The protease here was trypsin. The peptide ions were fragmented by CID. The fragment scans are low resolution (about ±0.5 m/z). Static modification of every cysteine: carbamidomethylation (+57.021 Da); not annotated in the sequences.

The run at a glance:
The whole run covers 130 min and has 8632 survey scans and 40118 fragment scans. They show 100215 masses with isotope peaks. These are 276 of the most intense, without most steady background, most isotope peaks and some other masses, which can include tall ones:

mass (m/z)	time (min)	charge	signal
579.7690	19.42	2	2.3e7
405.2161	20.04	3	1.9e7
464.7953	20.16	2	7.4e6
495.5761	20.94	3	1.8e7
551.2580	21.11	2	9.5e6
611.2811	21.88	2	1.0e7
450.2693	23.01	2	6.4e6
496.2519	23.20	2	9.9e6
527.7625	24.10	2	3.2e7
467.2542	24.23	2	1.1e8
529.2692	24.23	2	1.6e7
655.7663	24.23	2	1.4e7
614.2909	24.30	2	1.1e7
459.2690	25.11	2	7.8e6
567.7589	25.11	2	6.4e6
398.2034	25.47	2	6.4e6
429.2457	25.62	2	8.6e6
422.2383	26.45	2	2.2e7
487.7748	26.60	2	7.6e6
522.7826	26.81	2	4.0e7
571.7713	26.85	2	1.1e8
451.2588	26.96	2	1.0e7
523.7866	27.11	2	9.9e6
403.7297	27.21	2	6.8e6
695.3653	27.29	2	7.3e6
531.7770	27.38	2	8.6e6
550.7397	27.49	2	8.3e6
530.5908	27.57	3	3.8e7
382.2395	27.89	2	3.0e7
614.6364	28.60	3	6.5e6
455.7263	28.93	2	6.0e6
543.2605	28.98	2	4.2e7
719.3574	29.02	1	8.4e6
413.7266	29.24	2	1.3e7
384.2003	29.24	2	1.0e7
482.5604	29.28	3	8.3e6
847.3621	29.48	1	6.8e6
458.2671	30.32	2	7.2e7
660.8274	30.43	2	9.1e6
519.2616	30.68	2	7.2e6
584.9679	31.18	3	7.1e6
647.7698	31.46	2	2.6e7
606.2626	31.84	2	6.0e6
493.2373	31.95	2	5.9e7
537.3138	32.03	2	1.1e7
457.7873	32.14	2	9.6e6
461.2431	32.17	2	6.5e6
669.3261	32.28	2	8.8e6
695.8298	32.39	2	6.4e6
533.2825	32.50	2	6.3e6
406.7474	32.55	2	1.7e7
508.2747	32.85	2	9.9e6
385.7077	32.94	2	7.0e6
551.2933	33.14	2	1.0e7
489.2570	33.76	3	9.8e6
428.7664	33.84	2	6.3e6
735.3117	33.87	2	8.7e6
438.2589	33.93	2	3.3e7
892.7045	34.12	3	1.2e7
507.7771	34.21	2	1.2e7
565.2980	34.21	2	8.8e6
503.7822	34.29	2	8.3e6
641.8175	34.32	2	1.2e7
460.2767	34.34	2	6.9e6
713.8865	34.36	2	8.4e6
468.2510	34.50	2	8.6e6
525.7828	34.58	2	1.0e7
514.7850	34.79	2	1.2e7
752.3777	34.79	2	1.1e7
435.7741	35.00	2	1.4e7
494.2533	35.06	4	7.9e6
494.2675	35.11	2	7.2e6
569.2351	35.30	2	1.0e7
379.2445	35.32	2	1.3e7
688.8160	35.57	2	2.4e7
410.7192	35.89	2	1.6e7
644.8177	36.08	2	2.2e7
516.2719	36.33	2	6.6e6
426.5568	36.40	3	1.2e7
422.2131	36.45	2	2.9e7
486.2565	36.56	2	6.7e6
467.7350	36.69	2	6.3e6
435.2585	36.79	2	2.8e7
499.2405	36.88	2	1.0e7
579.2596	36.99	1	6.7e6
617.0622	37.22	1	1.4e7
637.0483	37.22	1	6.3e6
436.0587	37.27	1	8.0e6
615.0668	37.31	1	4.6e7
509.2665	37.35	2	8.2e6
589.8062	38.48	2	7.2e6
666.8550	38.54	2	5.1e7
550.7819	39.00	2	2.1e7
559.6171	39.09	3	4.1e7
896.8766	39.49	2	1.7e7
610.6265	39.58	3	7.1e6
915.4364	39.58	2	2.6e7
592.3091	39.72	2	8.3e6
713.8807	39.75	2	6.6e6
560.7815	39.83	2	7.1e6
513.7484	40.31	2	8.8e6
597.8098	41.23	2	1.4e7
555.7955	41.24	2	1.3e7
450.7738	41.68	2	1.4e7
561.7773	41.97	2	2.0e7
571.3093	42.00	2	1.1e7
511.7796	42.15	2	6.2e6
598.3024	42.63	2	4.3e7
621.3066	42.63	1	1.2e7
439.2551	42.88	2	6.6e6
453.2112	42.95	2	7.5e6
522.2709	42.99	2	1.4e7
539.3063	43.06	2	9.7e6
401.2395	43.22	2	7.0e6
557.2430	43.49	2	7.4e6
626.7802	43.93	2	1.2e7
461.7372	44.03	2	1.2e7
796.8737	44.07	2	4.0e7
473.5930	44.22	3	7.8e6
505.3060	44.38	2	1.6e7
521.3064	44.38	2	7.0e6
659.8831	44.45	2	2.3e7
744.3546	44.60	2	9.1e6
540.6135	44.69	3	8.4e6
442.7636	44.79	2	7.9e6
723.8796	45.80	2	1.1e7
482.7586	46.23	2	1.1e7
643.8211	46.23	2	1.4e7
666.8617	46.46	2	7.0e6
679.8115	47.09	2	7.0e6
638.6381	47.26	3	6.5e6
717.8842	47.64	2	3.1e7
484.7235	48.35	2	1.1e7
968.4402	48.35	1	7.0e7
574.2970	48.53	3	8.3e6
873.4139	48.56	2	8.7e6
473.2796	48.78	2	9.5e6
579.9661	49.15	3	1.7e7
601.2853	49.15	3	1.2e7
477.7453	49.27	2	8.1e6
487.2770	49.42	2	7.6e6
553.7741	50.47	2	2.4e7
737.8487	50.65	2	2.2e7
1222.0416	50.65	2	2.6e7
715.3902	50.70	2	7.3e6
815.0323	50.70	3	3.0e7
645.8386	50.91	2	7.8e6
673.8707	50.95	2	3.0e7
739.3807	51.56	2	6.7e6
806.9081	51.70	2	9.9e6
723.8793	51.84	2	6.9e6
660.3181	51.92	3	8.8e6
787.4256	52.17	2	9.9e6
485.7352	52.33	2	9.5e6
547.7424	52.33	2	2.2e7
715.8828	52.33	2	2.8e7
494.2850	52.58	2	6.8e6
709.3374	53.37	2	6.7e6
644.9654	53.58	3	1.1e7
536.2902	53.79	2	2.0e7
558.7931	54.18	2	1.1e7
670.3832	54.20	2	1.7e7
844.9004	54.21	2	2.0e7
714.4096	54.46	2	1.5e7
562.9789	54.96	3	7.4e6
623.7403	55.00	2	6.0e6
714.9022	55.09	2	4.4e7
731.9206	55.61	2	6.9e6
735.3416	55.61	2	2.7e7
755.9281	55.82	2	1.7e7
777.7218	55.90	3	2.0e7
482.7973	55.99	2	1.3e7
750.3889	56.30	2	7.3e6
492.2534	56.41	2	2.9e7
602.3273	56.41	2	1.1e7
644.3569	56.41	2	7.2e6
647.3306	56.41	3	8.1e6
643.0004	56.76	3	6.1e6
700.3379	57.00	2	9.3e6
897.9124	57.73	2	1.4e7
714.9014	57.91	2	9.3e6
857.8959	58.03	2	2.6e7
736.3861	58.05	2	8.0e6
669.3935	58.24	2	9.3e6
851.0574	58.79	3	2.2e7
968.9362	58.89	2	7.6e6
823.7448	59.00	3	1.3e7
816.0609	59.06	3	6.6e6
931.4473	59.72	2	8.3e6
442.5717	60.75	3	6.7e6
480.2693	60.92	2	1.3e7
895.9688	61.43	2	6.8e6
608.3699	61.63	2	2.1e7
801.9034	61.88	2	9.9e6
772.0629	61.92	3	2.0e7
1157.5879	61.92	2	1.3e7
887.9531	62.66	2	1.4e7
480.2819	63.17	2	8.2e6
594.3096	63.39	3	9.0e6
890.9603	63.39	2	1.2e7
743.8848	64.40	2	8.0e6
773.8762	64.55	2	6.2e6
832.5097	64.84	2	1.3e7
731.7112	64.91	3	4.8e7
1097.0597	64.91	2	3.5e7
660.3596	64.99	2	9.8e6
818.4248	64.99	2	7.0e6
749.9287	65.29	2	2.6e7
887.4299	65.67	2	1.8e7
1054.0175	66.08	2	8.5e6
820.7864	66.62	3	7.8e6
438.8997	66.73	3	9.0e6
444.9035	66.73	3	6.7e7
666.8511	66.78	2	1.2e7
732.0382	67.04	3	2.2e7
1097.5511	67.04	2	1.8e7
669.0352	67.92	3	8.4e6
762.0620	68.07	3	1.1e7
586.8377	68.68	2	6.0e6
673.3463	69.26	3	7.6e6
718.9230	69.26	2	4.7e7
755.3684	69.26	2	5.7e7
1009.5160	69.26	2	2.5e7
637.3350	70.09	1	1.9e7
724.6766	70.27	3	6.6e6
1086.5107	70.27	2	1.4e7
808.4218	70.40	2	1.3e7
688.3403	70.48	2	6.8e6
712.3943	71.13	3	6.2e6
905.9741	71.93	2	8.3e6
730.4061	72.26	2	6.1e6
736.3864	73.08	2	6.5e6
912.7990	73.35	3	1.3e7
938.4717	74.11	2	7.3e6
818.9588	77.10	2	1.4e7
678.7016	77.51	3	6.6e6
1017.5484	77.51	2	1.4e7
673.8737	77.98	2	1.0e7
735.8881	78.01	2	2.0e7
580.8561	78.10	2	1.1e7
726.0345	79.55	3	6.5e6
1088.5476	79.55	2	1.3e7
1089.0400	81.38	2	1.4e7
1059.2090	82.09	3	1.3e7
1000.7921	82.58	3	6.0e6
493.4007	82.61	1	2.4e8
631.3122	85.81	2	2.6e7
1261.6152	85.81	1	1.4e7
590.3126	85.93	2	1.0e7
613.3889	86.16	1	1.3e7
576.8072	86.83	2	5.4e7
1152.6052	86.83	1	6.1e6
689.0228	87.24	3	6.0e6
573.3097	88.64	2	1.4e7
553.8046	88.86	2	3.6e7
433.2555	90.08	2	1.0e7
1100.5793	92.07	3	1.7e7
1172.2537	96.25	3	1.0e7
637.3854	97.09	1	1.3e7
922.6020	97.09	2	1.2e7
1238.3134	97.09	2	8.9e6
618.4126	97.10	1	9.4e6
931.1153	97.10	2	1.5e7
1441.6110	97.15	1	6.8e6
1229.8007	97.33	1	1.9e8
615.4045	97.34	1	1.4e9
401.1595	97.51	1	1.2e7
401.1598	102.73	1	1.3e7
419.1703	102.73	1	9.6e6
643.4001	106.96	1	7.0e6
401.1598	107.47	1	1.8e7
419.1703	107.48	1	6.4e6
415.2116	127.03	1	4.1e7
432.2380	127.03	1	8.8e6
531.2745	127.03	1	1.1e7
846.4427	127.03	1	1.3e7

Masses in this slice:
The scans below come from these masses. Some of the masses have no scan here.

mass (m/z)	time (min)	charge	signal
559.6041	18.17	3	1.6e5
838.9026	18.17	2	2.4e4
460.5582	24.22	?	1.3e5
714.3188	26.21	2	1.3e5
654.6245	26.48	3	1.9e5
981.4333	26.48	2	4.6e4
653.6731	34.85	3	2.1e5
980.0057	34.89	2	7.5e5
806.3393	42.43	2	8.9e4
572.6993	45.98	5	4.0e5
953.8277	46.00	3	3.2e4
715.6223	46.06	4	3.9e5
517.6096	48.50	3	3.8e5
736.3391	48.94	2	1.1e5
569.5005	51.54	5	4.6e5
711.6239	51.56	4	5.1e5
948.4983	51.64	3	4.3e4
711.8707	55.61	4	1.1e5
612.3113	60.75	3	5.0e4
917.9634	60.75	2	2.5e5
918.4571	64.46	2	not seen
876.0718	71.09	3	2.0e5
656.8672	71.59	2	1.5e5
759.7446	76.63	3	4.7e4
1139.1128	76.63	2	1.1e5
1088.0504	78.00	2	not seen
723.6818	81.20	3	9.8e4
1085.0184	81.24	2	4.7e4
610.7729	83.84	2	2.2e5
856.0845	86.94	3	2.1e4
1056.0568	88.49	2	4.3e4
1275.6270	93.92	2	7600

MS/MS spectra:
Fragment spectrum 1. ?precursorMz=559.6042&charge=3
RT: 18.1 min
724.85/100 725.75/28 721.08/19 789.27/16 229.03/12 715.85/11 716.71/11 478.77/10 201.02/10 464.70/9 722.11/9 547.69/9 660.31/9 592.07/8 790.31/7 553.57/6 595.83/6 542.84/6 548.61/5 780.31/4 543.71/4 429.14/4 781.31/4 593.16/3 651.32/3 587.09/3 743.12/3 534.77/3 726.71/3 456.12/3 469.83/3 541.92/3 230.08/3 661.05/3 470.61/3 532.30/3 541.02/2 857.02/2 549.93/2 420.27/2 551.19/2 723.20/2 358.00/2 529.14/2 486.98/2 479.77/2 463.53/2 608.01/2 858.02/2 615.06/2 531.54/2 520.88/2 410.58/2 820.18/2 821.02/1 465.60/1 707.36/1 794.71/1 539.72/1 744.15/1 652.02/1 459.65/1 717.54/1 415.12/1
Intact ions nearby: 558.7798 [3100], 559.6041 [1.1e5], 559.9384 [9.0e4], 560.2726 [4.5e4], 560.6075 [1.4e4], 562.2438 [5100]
Best candidate: VEEEQKNVEEQTSK - 99%
Matched peaks: 592.07 = y5, 721.08 = y6, 595.83 = y10^2+, 660.31 = y11^2+, 724.85 = y12^2+, 789.27 = y13^2+, 229.03 = b2, 358.00 = b3, 486.98 = b4, 743.12 = b6, 429.14 = b7^2+, 478.77 = b8^2+, 715.85 = y12-18^2+, 201.02 = a2, 593.16 = y5 isotope, 744.15 = b6 isotope

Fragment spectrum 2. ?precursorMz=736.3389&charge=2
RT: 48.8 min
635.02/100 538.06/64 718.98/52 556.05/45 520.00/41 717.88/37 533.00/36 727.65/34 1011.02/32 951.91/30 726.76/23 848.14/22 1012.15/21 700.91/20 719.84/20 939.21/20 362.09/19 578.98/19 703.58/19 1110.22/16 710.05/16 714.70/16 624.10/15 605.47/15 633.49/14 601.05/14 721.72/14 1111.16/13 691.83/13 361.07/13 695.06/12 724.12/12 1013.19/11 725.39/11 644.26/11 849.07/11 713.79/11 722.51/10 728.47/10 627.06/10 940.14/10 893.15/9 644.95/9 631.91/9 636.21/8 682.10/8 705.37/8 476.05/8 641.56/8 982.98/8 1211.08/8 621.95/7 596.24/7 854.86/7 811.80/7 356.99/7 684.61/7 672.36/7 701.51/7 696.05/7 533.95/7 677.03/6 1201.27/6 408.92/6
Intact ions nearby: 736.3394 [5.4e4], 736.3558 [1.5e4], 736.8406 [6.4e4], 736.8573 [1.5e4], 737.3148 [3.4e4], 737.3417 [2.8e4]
Best candidate: FDVVYDTVGDGER - 99%
Matched peaks: 361.07 = y3, 476.05 = y4, 533.00 = y5, 848.14 = y8, 1110.22 = y10, 556.05 = y10^2+, 362.09 = b3, 624.10 = b5, 939.21 = b8, 533.95 = y5 isotope, 849.07 = y8 isotope, 940.14 = b8 isotope, 1111.16 = y10 isotope

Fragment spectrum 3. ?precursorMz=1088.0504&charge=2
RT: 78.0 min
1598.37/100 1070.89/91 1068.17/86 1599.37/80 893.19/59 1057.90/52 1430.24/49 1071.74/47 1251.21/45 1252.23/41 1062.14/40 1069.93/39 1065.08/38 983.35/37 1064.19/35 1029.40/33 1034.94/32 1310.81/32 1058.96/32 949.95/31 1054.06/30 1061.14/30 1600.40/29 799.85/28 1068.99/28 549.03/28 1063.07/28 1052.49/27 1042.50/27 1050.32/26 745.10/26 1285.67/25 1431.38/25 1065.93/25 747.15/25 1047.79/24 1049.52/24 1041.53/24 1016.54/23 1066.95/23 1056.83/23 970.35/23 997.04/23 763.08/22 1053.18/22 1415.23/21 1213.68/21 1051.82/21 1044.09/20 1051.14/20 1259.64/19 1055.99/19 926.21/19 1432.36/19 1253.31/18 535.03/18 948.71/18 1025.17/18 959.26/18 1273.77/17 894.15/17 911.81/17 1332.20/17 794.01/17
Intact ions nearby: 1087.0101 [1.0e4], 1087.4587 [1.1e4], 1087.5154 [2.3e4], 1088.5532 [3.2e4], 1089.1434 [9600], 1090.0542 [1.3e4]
Best candidate: IYNWPAPQVDMIVITDGSR - 45%; else something unlisted - 55%
Matched peaks: 535.03 = y5, 747.15 = y7, 1430.24 = y13, 1598.37 = y15, 799.85 = y15^2+, 893.19 = y16^2+, 949.95 = y17^2+, 745.10 = b6, 970.35 = b8, 549.03 = a4, 1431.38 = y13 isotope, 1599.37 = y15 isotope

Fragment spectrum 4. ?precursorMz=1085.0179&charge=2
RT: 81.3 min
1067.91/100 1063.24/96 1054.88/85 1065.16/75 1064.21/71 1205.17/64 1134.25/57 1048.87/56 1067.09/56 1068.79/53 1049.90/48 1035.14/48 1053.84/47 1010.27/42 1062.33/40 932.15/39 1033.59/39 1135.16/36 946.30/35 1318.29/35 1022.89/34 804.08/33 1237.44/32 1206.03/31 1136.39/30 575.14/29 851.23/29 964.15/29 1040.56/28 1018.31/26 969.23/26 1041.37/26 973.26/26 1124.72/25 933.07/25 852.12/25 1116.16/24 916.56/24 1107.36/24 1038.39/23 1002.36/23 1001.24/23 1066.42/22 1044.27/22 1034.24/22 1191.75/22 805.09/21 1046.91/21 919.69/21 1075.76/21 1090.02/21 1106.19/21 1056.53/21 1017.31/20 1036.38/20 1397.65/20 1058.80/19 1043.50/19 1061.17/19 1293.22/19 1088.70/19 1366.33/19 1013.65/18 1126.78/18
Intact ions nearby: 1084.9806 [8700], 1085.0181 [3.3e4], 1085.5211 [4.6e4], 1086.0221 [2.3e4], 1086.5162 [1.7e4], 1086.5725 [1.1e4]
Best candidate: FGDGFVEVLAAMQTQGEAGNK - 90%
Matched peaks: 575.14 = y6, 804.08 = y8, 932.15 = y9, 1063.24 = y10, 1134.25 = y11, 1205.17 = y12, 1318.29 = y13, 851.23 = b8, 964.15 = b9, 1035.14 = b10, 1106.19 = b11, 1237.44 = b12, 946.30 = b9-18, 1017.31 = b10-18, 1075.76 = parent-18^2+, 805.09 = y8 isotope, 933.07 = y9 isotope, 1064.21 = y10 isotope, 1135.16 = y11 isotope, 1206.03 = y12 isotope

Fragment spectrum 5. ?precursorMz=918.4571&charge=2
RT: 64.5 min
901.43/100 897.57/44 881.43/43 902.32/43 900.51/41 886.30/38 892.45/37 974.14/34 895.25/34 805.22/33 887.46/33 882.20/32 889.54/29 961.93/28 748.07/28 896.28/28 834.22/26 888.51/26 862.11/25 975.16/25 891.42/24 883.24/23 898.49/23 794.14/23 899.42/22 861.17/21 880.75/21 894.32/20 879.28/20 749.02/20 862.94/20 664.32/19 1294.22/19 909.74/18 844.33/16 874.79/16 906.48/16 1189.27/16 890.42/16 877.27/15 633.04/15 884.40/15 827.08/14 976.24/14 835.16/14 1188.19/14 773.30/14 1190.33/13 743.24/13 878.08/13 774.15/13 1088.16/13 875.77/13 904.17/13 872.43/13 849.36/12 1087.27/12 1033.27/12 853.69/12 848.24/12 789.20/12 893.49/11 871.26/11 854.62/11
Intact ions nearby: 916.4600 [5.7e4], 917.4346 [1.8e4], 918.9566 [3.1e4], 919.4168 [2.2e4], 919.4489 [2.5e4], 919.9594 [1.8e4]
Best candidate: no peptide assigned

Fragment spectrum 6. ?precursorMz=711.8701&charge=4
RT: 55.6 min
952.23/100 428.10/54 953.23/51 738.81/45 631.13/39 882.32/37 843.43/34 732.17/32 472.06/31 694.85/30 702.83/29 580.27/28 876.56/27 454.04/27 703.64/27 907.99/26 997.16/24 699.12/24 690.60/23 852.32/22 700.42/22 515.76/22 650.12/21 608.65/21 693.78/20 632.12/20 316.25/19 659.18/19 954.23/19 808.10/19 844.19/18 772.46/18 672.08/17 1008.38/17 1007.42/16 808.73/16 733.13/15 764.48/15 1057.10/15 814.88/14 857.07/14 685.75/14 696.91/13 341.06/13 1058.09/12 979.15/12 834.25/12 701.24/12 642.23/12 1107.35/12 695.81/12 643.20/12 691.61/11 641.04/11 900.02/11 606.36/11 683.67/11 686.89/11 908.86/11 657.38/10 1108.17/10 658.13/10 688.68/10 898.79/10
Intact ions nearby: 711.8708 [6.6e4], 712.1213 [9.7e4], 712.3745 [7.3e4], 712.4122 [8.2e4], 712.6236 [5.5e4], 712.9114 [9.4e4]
Best candidate: SLN[+0.9840]DHHVLLEGTLLKPNMVTPGSENK - 70%; else something unlisted - 30%
Matched peaks: 631.13 = y6, 732.17 = y7, 764.48 = y14^2+, 814.88 = y15^2+, 843.43 = y16^2+, 907.99 = y17^2+, 882.32 = y24^3+, 580.27 = b10^2+, 772.46 = b14^2+, 1057.10 = b19^2+, 738.81 = b20^3+, 316.25 = b3 or y6^2+, 632.12 = y6 isotope, 733.13 = y7 isotope

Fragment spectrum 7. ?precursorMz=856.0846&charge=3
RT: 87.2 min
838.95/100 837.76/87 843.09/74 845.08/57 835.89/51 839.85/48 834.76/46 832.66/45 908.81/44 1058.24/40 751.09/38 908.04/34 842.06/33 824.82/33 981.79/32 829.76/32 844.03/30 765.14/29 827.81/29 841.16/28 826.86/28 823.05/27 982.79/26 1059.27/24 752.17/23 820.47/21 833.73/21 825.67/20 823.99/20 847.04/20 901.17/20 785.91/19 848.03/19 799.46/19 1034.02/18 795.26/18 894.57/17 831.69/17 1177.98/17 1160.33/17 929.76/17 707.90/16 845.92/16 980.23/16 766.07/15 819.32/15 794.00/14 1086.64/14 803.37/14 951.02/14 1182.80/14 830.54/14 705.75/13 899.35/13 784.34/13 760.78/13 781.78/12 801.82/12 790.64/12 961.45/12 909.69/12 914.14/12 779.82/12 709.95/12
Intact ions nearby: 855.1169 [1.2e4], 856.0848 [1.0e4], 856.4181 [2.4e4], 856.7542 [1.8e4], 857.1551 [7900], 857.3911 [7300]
Best candidate: no reliable match

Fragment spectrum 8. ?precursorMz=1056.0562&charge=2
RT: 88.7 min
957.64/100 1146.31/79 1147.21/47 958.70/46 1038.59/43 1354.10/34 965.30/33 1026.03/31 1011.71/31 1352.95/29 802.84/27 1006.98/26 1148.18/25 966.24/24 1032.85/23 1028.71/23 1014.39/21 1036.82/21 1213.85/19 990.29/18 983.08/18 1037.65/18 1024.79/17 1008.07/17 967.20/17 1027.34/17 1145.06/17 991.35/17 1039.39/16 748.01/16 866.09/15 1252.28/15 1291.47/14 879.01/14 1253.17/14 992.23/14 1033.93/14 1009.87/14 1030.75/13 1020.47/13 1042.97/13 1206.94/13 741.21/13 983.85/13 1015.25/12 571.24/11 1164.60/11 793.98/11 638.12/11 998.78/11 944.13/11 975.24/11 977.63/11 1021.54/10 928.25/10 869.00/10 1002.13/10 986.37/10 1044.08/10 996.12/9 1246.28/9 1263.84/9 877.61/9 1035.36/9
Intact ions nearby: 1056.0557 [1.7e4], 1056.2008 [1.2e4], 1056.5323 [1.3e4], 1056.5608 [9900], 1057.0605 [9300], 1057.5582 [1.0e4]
Best candidate: [-17.0265]-QIGITCPIVPGIMPINNYK - 85%; else something unlisted - 15%
Matched peaks: 1146.31 = y10, 944.13 = y17^2+, 965.30 = b9, 966.24 = b9 isotope, 1147.21 = y10 isotope

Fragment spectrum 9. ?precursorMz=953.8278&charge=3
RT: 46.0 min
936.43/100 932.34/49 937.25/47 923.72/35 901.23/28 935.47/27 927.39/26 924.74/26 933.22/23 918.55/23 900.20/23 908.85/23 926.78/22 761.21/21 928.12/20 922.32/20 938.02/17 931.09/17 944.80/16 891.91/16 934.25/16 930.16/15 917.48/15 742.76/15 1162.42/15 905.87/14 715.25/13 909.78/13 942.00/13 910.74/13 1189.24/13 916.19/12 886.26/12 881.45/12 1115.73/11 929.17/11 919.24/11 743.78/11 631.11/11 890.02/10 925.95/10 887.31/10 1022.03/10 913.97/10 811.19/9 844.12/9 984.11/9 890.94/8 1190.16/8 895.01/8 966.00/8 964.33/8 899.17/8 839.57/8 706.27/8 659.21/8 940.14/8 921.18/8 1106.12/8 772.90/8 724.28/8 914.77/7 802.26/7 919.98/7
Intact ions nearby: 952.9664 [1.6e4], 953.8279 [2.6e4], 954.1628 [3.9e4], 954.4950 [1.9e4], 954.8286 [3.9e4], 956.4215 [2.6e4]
Best candidate: SLNDHHVLLEGTLLKPNM[+15.9949]VTPGSENK - 60%; else something unlisted - 40%
Matched peaks: 631.11 = y6, 772.90 = y14^2+, 916.19 = y17^2+, 1106.12 = b20-18^2+

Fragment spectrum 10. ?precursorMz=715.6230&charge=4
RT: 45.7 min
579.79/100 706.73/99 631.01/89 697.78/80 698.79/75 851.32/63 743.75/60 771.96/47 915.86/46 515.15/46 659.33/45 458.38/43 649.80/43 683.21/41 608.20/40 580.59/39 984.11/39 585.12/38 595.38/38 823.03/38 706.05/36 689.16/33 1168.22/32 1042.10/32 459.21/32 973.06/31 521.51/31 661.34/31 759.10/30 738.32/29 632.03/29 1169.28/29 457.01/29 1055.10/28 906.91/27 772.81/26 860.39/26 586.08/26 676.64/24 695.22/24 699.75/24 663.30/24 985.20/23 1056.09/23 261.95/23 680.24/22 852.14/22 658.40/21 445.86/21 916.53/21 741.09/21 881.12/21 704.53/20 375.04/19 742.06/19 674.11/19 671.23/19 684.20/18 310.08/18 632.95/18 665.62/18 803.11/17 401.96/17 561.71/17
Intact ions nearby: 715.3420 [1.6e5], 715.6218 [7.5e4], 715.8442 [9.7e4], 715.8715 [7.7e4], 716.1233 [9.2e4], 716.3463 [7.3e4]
Best candidate: SLNDHHVLLEGTLLKPNM[+15.9949]VTPGSENK - 90%
Matched peaks: 595.38 = y11^2+, 823.03 = y15^2+, 851.32 = y16^2+, 915.86 = y17^2+, 916.53 = b8, 579.79 = b10^2+, 771.96 = b14^2+, 515.15 = b14^3+ or b9^2+, 659.33 = y12^2+ or b12^2+

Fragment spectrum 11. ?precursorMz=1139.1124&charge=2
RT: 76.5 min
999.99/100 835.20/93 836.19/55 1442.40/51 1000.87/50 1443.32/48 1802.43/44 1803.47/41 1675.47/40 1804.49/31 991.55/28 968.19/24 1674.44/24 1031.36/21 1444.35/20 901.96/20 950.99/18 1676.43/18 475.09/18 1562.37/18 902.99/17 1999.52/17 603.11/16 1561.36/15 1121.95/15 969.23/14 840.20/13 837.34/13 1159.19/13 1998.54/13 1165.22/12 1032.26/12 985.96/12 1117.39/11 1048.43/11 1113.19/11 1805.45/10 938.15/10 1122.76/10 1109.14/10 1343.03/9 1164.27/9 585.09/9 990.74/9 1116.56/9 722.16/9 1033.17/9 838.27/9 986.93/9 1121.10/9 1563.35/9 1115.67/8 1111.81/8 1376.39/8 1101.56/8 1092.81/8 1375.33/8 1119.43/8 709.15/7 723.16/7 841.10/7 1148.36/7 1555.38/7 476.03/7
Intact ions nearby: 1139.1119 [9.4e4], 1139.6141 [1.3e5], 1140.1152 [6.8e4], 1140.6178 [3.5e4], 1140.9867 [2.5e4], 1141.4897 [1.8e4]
Best candidate: KYGPIYIPSENLSVIQPVPY - 99%
Matched peaks: 475.09 = y4, 603.11 = y5, 1442.40 = y13, 722.16 = b6, 835.20 = b7, 1148.36 = b10, 1375.33 = b12, 901.96 = b16^2+, 999.99 = b18^2+, 1048.43 = b19^2+, 585.09 = y5-18, 476.03 = y4 isotope, 836.19 = b7 isotope, 1376.39 = b12 isotope, 1443.32 = y13 isotope

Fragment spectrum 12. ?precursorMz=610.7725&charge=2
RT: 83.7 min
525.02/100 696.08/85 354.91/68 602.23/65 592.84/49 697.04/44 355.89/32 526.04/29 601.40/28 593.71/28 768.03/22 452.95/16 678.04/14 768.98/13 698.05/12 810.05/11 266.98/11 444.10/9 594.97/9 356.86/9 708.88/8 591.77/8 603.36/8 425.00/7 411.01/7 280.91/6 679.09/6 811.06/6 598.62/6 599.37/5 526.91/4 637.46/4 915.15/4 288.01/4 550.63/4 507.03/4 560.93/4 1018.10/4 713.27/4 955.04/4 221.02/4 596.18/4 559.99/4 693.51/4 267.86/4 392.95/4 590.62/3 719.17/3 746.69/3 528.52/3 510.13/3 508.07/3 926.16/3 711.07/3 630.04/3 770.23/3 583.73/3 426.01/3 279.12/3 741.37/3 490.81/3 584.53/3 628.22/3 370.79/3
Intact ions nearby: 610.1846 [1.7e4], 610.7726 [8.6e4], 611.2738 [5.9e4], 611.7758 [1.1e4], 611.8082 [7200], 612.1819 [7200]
Best candidate: ASFFGWNGSTF - 99%
Matched peaks: 266.98 = y2, 411.01 = y4, 525.02 = y5, 711.07 = y6, 768.03 = y7, 915.15 = y8, 452.95 = b4, 510.13 = b5, 696.08 = b6, 810.05 = b7, 392.95 = y4-18, 507.03 = y5-18, 288.01 = b3-18, 678.04 = b6-18, 425.00 = a4, 601.40 = parent-18^2+, 526.04 = y5 isotope, 679.09 = b6-18 isotope, 697.04 = b6 isotope, 768.98 = y7 isotope, 811.06 = b7 isotope

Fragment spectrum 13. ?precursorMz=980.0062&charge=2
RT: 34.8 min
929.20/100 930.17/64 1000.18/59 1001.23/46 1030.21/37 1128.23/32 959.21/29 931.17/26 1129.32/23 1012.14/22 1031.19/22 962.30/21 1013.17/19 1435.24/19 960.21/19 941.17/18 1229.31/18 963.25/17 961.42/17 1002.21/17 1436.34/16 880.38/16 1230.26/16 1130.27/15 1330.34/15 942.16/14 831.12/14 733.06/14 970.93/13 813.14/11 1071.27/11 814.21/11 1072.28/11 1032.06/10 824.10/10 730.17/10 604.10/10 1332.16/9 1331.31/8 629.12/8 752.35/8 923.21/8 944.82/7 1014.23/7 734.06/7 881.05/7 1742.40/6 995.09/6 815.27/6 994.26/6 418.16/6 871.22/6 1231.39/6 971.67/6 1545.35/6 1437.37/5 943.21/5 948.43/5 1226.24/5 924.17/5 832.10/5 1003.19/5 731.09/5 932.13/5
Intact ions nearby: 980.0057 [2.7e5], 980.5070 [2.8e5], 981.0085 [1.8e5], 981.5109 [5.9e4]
Best candidate: AQLTSQTTGAAPVEGETVAK - 99%
Matched peaks: 418.16 = y4, 604.10 = y6, 733.06 = y7, 929.20 = y9, 1000.18 = y10, 1071.27 = y11, 1128.23 = y12, 1229.31 = y13, 1330.34 = y14, 1545.35 = y16, 824.10 = y17^2+, 880.38 = y18^2+, 629.12 = b6, 730.17 = b7, 831.12 = b8, 959.21 = b10, 1030.21 = b11, 1226.24 = b13, 813.14 = b8-18, 941.17 = b10-18, 1012.14 = b11-18, 970.93 = parent-18^2+, 731.09 = b7 isotope, 734.06 = y7 isotope, 930.17 = y9 isotope, 960.21 = b10 isotope, 1001.23 = y10 isotope, 1031.19 = b11 isotope, 1129.32 = y12 isotope, 1230.26 = y13 isotope, 1331.31 = y14 isotope

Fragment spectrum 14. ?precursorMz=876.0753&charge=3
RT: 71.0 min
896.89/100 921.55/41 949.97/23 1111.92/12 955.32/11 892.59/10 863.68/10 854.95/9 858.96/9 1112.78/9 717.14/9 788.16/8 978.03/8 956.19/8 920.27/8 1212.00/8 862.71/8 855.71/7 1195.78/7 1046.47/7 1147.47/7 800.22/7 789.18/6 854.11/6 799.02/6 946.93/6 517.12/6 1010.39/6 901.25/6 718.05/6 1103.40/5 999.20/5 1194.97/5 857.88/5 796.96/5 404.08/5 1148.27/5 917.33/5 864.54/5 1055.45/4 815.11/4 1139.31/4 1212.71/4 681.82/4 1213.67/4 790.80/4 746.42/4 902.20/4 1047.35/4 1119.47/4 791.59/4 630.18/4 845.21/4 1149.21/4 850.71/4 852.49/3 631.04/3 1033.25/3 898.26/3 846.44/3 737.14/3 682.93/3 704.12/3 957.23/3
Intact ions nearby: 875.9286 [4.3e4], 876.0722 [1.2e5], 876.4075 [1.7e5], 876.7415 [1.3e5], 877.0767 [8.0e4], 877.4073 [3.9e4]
Best candidate: DTLMM[+15.9949]GADHYQTESEIASLLAEGK - 50%; else DTLM[+15.9949]MGADHYQTESEIASLLAEGK - 40%
Localization is not certain.
Matched peaks under the best match: 404.08 = y4, 788.16 = y8, 863.68 = b15^2+, 955.32 = b17^2+, 1111.92 = b20^2+

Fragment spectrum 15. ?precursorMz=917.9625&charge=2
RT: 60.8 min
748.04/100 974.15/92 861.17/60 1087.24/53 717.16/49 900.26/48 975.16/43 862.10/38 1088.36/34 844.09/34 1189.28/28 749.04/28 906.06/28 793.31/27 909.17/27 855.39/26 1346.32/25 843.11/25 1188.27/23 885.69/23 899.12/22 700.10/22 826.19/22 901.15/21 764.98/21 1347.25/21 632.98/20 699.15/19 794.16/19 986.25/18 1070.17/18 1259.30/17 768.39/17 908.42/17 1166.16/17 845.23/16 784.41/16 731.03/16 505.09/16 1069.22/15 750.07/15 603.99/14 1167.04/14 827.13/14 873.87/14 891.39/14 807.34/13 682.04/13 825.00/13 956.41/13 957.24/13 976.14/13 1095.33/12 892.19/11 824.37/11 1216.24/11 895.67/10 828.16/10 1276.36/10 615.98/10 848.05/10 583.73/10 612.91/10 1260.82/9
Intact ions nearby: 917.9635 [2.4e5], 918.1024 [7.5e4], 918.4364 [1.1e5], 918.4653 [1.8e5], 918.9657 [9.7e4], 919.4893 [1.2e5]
Best candidate: FNNLSATILIDQGDADK - 99%
Matched peaks: 632.98 = y6, 974.15 = y9, 1087.24 = y10, 1188.27 = y11, 1259.30 = y12, 1346.32 = y13, 615.98 = y6-17, 957.24 = b9-17, 731.03 = b7-17 or y7-17, 748.04 = y7 or b7, 843.11 = b8-18 or y8-18, 861.17 = y8 or b8, 1069.22 = y10-18 or b10-18, 975.16 = y9 isotope, 1088.36 = y10 isotope, 1347.25 = y13 isotope

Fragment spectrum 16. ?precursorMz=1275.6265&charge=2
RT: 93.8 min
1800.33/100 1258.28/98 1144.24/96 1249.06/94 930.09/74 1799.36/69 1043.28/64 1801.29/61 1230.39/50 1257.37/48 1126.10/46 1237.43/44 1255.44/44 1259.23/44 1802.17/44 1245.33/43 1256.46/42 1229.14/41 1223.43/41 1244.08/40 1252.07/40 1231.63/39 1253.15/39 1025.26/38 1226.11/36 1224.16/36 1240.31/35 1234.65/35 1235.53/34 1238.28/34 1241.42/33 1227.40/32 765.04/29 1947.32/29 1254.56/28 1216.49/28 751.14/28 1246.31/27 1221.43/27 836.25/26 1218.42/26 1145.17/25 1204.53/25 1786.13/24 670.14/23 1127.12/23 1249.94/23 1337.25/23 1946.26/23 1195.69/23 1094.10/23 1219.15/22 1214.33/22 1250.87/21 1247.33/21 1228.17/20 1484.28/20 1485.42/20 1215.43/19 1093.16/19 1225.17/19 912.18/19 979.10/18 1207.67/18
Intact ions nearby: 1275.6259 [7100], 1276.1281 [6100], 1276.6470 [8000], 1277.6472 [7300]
Best candidate: VLYEVFPMSFLMEQAGGQAFTGK - 90%
Matched peaks: 836.25 = y9, 1226.11 = y22^2+, 1207.67 = y12-17, 1195.69 = b10-18

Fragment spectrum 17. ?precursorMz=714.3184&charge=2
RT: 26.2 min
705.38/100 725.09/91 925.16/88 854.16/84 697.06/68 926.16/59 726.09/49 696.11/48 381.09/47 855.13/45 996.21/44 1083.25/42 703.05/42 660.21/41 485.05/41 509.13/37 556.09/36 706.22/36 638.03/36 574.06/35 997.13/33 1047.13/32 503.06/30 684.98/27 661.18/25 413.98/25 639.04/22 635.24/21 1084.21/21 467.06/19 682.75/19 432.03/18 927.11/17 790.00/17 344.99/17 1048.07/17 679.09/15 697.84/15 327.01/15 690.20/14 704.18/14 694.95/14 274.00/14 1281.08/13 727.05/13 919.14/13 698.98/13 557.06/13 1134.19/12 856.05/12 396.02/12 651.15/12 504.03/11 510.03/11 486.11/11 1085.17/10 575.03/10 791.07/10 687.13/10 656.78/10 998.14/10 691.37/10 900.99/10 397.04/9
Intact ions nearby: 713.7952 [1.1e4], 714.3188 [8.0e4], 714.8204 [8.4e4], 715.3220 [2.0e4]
Best candidate: SADASAAESEQSFK - 99%
Matched peaks: 381.09 = y3, 509.13 = y4, 638.03 = y5, 725.09 = y6, 854.16 = y7, 925.16 = y8, 996.21 = y9, 1083.25 = y10, 635.24 = y12^2+, 274.00 = b3, 344.99 = b4, 432.03 = b5, 503.06 = b6, 574.06 = b7, 703.05 = b8, 790.00 = b9, 919.14 = b10, 1047.13 = b11, 1134.19 = b12, 413.98 = b5-18, 485.05 = b6-18, 684.98 = b8-18, 705.38 = parent-18^2+, 486.11 = b6-18 isotope, 504.03 = b6 isotope, 510.03 = y4 isotope, 575.03 = b7 isotope, 704.18 = b8 isotope, 726.09 = y6 isotope, 791.07 = b9 isotope, 855.13 = y7 isotope, 926.16 = y8 isotope, 997.13 = y9 isotope, 1048.07 = b11 isotope, 1084.21 = y10 isotope

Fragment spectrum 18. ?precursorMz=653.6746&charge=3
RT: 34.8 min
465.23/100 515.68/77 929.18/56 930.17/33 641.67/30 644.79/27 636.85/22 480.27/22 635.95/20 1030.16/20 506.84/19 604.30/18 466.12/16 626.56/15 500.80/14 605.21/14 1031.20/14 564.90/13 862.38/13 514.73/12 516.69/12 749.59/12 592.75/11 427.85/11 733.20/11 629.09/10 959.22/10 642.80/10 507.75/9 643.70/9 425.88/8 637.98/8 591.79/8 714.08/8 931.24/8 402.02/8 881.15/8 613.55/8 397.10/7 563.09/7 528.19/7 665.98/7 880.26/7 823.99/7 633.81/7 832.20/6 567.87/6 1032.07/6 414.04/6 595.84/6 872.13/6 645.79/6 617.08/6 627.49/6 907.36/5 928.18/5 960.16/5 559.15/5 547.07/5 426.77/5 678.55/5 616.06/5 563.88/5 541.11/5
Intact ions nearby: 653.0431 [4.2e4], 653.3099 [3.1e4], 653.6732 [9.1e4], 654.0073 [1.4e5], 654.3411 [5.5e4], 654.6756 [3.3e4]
The same neutral mass as scan 13, at another charge and at about the same time. Shared peaks include that scan's b6, b10, b11, y7, y9 and y18^2+.
Best candidate: AQLTSQTTGAAPVEGETVAK - 99%
Matched peaks: 547.07 = y5, 733.20 = y7, 832.20 = y8, 929.18 = y9, 465.23 = y9^2+, 564.90 = y12^2+, 880.26 = y18^2+, 414.04 = b4, 629.09 = b6, 959.22 = b10, 480.27 = b10^2+, 1030.16 = b11, 515.68 = b11^2+, 613.55 = b13^2+, 862.38 = b18-18^2+, 500.80 = y10^2+ or b5, 930.17 = y9 isotope, 960.16 = b10 isotope, 1031.20 = b11 isotope

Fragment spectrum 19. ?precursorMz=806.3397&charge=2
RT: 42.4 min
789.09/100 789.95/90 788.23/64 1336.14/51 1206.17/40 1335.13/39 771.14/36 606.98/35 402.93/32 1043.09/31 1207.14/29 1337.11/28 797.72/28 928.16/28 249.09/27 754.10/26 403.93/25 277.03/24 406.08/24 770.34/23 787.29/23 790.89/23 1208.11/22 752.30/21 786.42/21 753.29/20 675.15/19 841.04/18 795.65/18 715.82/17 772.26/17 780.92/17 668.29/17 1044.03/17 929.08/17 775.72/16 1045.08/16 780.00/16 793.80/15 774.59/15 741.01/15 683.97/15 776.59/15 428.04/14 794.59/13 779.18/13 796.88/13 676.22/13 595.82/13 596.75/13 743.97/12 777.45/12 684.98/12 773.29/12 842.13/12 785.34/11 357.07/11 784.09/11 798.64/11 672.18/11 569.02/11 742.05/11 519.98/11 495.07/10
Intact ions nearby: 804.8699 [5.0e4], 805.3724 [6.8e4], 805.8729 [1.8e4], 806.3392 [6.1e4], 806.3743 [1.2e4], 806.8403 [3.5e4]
Best candidate: YIEYDSSFSDEEK - 98%
Matched peaks: 519.98 = y4, 606.98 = y5, 754.10 = y6, 841.04 = y7, 928.16 = y8, 1043.09 = y9, 1206.17 = y10, 1335.13 = y11, 668.29 = y11^2+, 277.03 = b2, 406.08 = b3, 569.02 = b4, 683.97 = b5, 771.14 = b6, 1336.14 = b11, 249.09 = a2, 772.26 = b6 isotope, 842.13 = y7 isotope, 929.08 = y8 isotope, 1044.03 = y9 isotope, 1337.11 = b11 isotope

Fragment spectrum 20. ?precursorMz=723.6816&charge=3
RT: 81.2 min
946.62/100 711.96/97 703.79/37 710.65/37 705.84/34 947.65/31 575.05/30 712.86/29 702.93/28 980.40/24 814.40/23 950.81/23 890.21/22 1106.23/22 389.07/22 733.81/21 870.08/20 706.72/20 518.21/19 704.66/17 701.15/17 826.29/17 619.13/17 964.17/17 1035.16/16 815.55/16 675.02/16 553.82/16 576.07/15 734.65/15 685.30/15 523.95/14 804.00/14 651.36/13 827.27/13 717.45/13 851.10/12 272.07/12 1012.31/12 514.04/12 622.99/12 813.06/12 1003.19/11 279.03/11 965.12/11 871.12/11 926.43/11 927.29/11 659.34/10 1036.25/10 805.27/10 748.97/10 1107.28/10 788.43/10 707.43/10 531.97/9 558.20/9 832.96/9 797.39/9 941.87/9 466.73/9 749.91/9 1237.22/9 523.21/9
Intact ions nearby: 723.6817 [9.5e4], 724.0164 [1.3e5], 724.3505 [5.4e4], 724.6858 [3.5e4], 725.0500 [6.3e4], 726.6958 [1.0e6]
Same neutral mass as scan 4, at another charge and at about the same time. Recurring here: that scan's b8, b9, b10, b11, b12, y6 and y8.
Best candidate: FGDGFVEVLAAMQTQGEAGNK - 99%
Matched peaks: 389.07 = y4, 575.05 = y6, 702.93 = y7, 804.00 = y8, 466.73 = y9^2+, 531.97 = y10^2+, 523.95 = b5, 622.99 = b6, 851.10 = b8, 964.17 = b9, 1035.16 = b10, 1106.23 = b11, 553.82 = b11^2+, 1237.22 = b12, 619.13 = b12^2+, 733.81 = b14^2+, 826.29 = b16^2+, 926.43 = b18^2+, 518.21 = b10^2+ or y5, 717.45 = parent-18^3+, 576.07 = y6 isotope, 965.12 = b9 isotope, 1036.25 = b10 isotope, 1107.28 = b11 isotope

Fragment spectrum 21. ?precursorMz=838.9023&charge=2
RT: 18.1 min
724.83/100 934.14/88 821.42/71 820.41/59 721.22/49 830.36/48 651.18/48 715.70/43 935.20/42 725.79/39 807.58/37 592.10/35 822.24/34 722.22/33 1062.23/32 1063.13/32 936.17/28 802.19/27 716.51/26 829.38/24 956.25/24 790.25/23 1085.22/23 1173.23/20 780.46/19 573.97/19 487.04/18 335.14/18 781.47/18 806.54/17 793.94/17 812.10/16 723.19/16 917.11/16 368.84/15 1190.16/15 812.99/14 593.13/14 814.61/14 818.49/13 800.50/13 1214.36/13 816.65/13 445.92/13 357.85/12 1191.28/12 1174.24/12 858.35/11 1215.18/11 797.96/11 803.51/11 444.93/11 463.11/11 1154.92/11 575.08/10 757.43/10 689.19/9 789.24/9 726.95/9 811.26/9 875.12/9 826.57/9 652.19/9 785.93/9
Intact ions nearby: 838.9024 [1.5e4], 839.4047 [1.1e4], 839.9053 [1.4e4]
Same neutral mass as scan 1, in a different charge state and at about the same time. The peaks in common include scan 1's b3, b4, y5, y6, y12^2+ and y13^2+.
Best candidate: VEEEQKNVEEQTSK - 99%
Matched peaks: 335.14 = y3, 463.11 = y4, 592.10 = y5, 721.22 = y6, 820.41 = y7, 934.14 = y8, 1062.23 = y9, 724.83 = y12^2+, 789.24 = y13^2+, 357.85 = b3, 487.04 = b4, 956.25 = b8, 1085.22 = b9, 1214.36 = b10, 802.19 = y7-18, 593.13 = y5 isotope, 935.20 = y8 isotope, 1215.18 = b10 isotope

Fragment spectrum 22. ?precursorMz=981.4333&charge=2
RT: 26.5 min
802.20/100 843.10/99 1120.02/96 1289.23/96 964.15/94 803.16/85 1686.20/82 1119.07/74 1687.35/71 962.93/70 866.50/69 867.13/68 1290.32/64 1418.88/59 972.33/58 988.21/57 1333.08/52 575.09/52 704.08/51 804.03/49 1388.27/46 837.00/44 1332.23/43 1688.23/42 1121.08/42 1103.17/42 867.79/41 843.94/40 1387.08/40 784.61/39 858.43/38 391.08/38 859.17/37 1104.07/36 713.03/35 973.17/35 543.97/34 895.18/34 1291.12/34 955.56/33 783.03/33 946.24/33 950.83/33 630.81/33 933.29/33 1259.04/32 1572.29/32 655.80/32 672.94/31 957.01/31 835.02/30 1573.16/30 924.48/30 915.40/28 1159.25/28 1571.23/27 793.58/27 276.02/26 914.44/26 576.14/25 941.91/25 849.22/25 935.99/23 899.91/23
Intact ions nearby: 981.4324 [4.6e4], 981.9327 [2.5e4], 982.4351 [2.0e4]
Best candidate: NDENAEGEDGKVEAIDEK - 99%
Matched peaks: 276.02 = y2, 391.08 = y3, 575.09 = y5, 704.08 = y6, 988.21 = y9, 1103.17 = y10, 1289.23 = y12, 802.20 = y15^2+, 924.48 = y17^2+, 543.97 = b5, 672.94 = b6, 859.17 = b8, 1159.25 = b11, 1571.23 = b15, 914.44 = y8-17, 915.40 = y17-18^2+, 713.03 = b7-17, 793.58 = y15-18^2+ or y15-17^2+, 972.33 = parent-18^2+, 576.14 = y5 isotope, 1104.07 = y10 isotope, 1290.32 = y12 isotope, 1572.29 = b15 isotope

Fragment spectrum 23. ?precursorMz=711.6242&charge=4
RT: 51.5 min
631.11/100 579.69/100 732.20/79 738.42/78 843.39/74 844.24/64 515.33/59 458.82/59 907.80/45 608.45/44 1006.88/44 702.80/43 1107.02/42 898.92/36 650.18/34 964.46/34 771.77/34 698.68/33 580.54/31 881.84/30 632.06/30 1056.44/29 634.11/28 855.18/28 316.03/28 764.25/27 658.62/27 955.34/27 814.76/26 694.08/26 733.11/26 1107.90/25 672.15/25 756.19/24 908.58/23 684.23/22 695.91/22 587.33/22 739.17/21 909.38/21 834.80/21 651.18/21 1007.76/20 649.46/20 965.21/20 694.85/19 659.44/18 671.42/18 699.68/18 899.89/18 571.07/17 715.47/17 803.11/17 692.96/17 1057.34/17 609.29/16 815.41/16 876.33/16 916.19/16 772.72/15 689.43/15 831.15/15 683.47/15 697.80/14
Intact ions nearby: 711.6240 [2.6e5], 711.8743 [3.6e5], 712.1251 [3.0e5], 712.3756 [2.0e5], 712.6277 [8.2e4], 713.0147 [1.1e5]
Compared with scan 10, this peptide measures about 16.00 Da lighter. Recurring here: scan 10's b10^2+ and b14^2+. Moved by the same mass, divided by the ion's charge: scan 10's y11^2+ to 587.33, y15^2+ to 815.41, y16^2+ to 843.39, y17^2+ to 907.80.
Best candidate: SLNDHHVLLEGTLLKPNMVTPGSENK - 99%
Matched peaks: 631.11 = y6, 732.20 = y7, 587.33 = y11^2+, 815.41 = y15^2+, 843.39 = y16^2+, 907.80 = y17^2+, 964.46 = y18^2+, 881.84 = y24^3+, 458.82 = b8^2+, 579.69 = b10^2+, 608.45 = b11^2+, 771.77 = b14^2+, 1006.88 = b18^2+, 1056.44 = b19^2+, 1107.02 = b20^2+, 738.42 = b20^3+, 515.33 = b9^2+ or b14^3+, 632.06 = y6 isotope, 733.11 = y7 isotope

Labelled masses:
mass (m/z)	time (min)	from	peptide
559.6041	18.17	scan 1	VEEEQKNVEEQTSK
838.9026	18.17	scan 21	VEEEQKNVEEQTSK
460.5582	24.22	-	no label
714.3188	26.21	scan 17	SADASAAESEQSFK
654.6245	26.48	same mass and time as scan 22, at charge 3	NDENAEGEDGKVEAIDEK
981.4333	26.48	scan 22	NDENAEGEDGKVEAIDEK
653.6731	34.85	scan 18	AQLTSQTTGAAPVEGETVAK
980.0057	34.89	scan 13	AQLTSQTTGAAPVEGETVAK
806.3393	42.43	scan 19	YIEYDSSFSDEEK
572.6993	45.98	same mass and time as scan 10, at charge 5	SLNDHHVLLEGTLLKPNM[+15.9949]VTPGSENK
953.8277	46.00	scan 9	SLNDHHVLLEGTLLKPNM[+15.9949]VTPGSENK (uncertain)
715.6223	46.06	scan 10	SLNDHHVLLEGTLLKPNM[+15.9949]VTPGSENK
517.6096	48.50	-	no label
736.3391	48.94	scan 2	FDVVYDTVGDGER
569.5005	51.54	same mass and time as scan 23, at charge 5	SLNDHHVLLEGTLLKPNMVTPGSENK
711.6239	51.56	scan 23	SLNDHHVLLEGTLLKPNMVTPGSENK
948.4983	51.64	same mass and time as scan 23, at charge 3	SLNDHHVLLEGTLLKPNMVTPGSENK
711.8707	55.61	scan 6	SLN[+0.9840]DHHVLLEGTLLKPNMVTPGSENK (uncertain)
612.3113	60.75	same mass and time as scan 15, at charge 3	FNNLSATILIDQGDADK
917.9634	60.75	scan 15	FNNLSATILIDQGDADK
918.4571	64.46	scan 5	no label
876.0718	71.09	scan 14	DTLMM[+15.9949]GADHYQTESEIASLLAEGK (site uncertain)
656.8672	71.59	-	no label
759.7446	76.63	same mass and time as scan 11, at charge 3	KYGPIYIPSENLSVIQPVPY
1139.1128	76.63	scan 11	KYGPIYIPSENLSVIQPVPY
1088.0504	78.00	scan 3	IYNWPAPQVDMIVITDGSR (only a guess)
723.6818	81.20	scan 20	FGDGFVEVLAAMQTQGEAGNK
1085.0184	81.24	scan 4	FGDGFVEVLAAMQTQGEAGNK
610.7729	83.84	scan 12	ASFFGWNGSTF
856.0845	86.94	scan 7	no label
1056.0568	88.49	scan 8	[-17.0265]-QIGITCPIVPGIMPINNYK
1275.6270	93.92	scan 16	VLYEVFPMSFLMEQAGGQAFTGK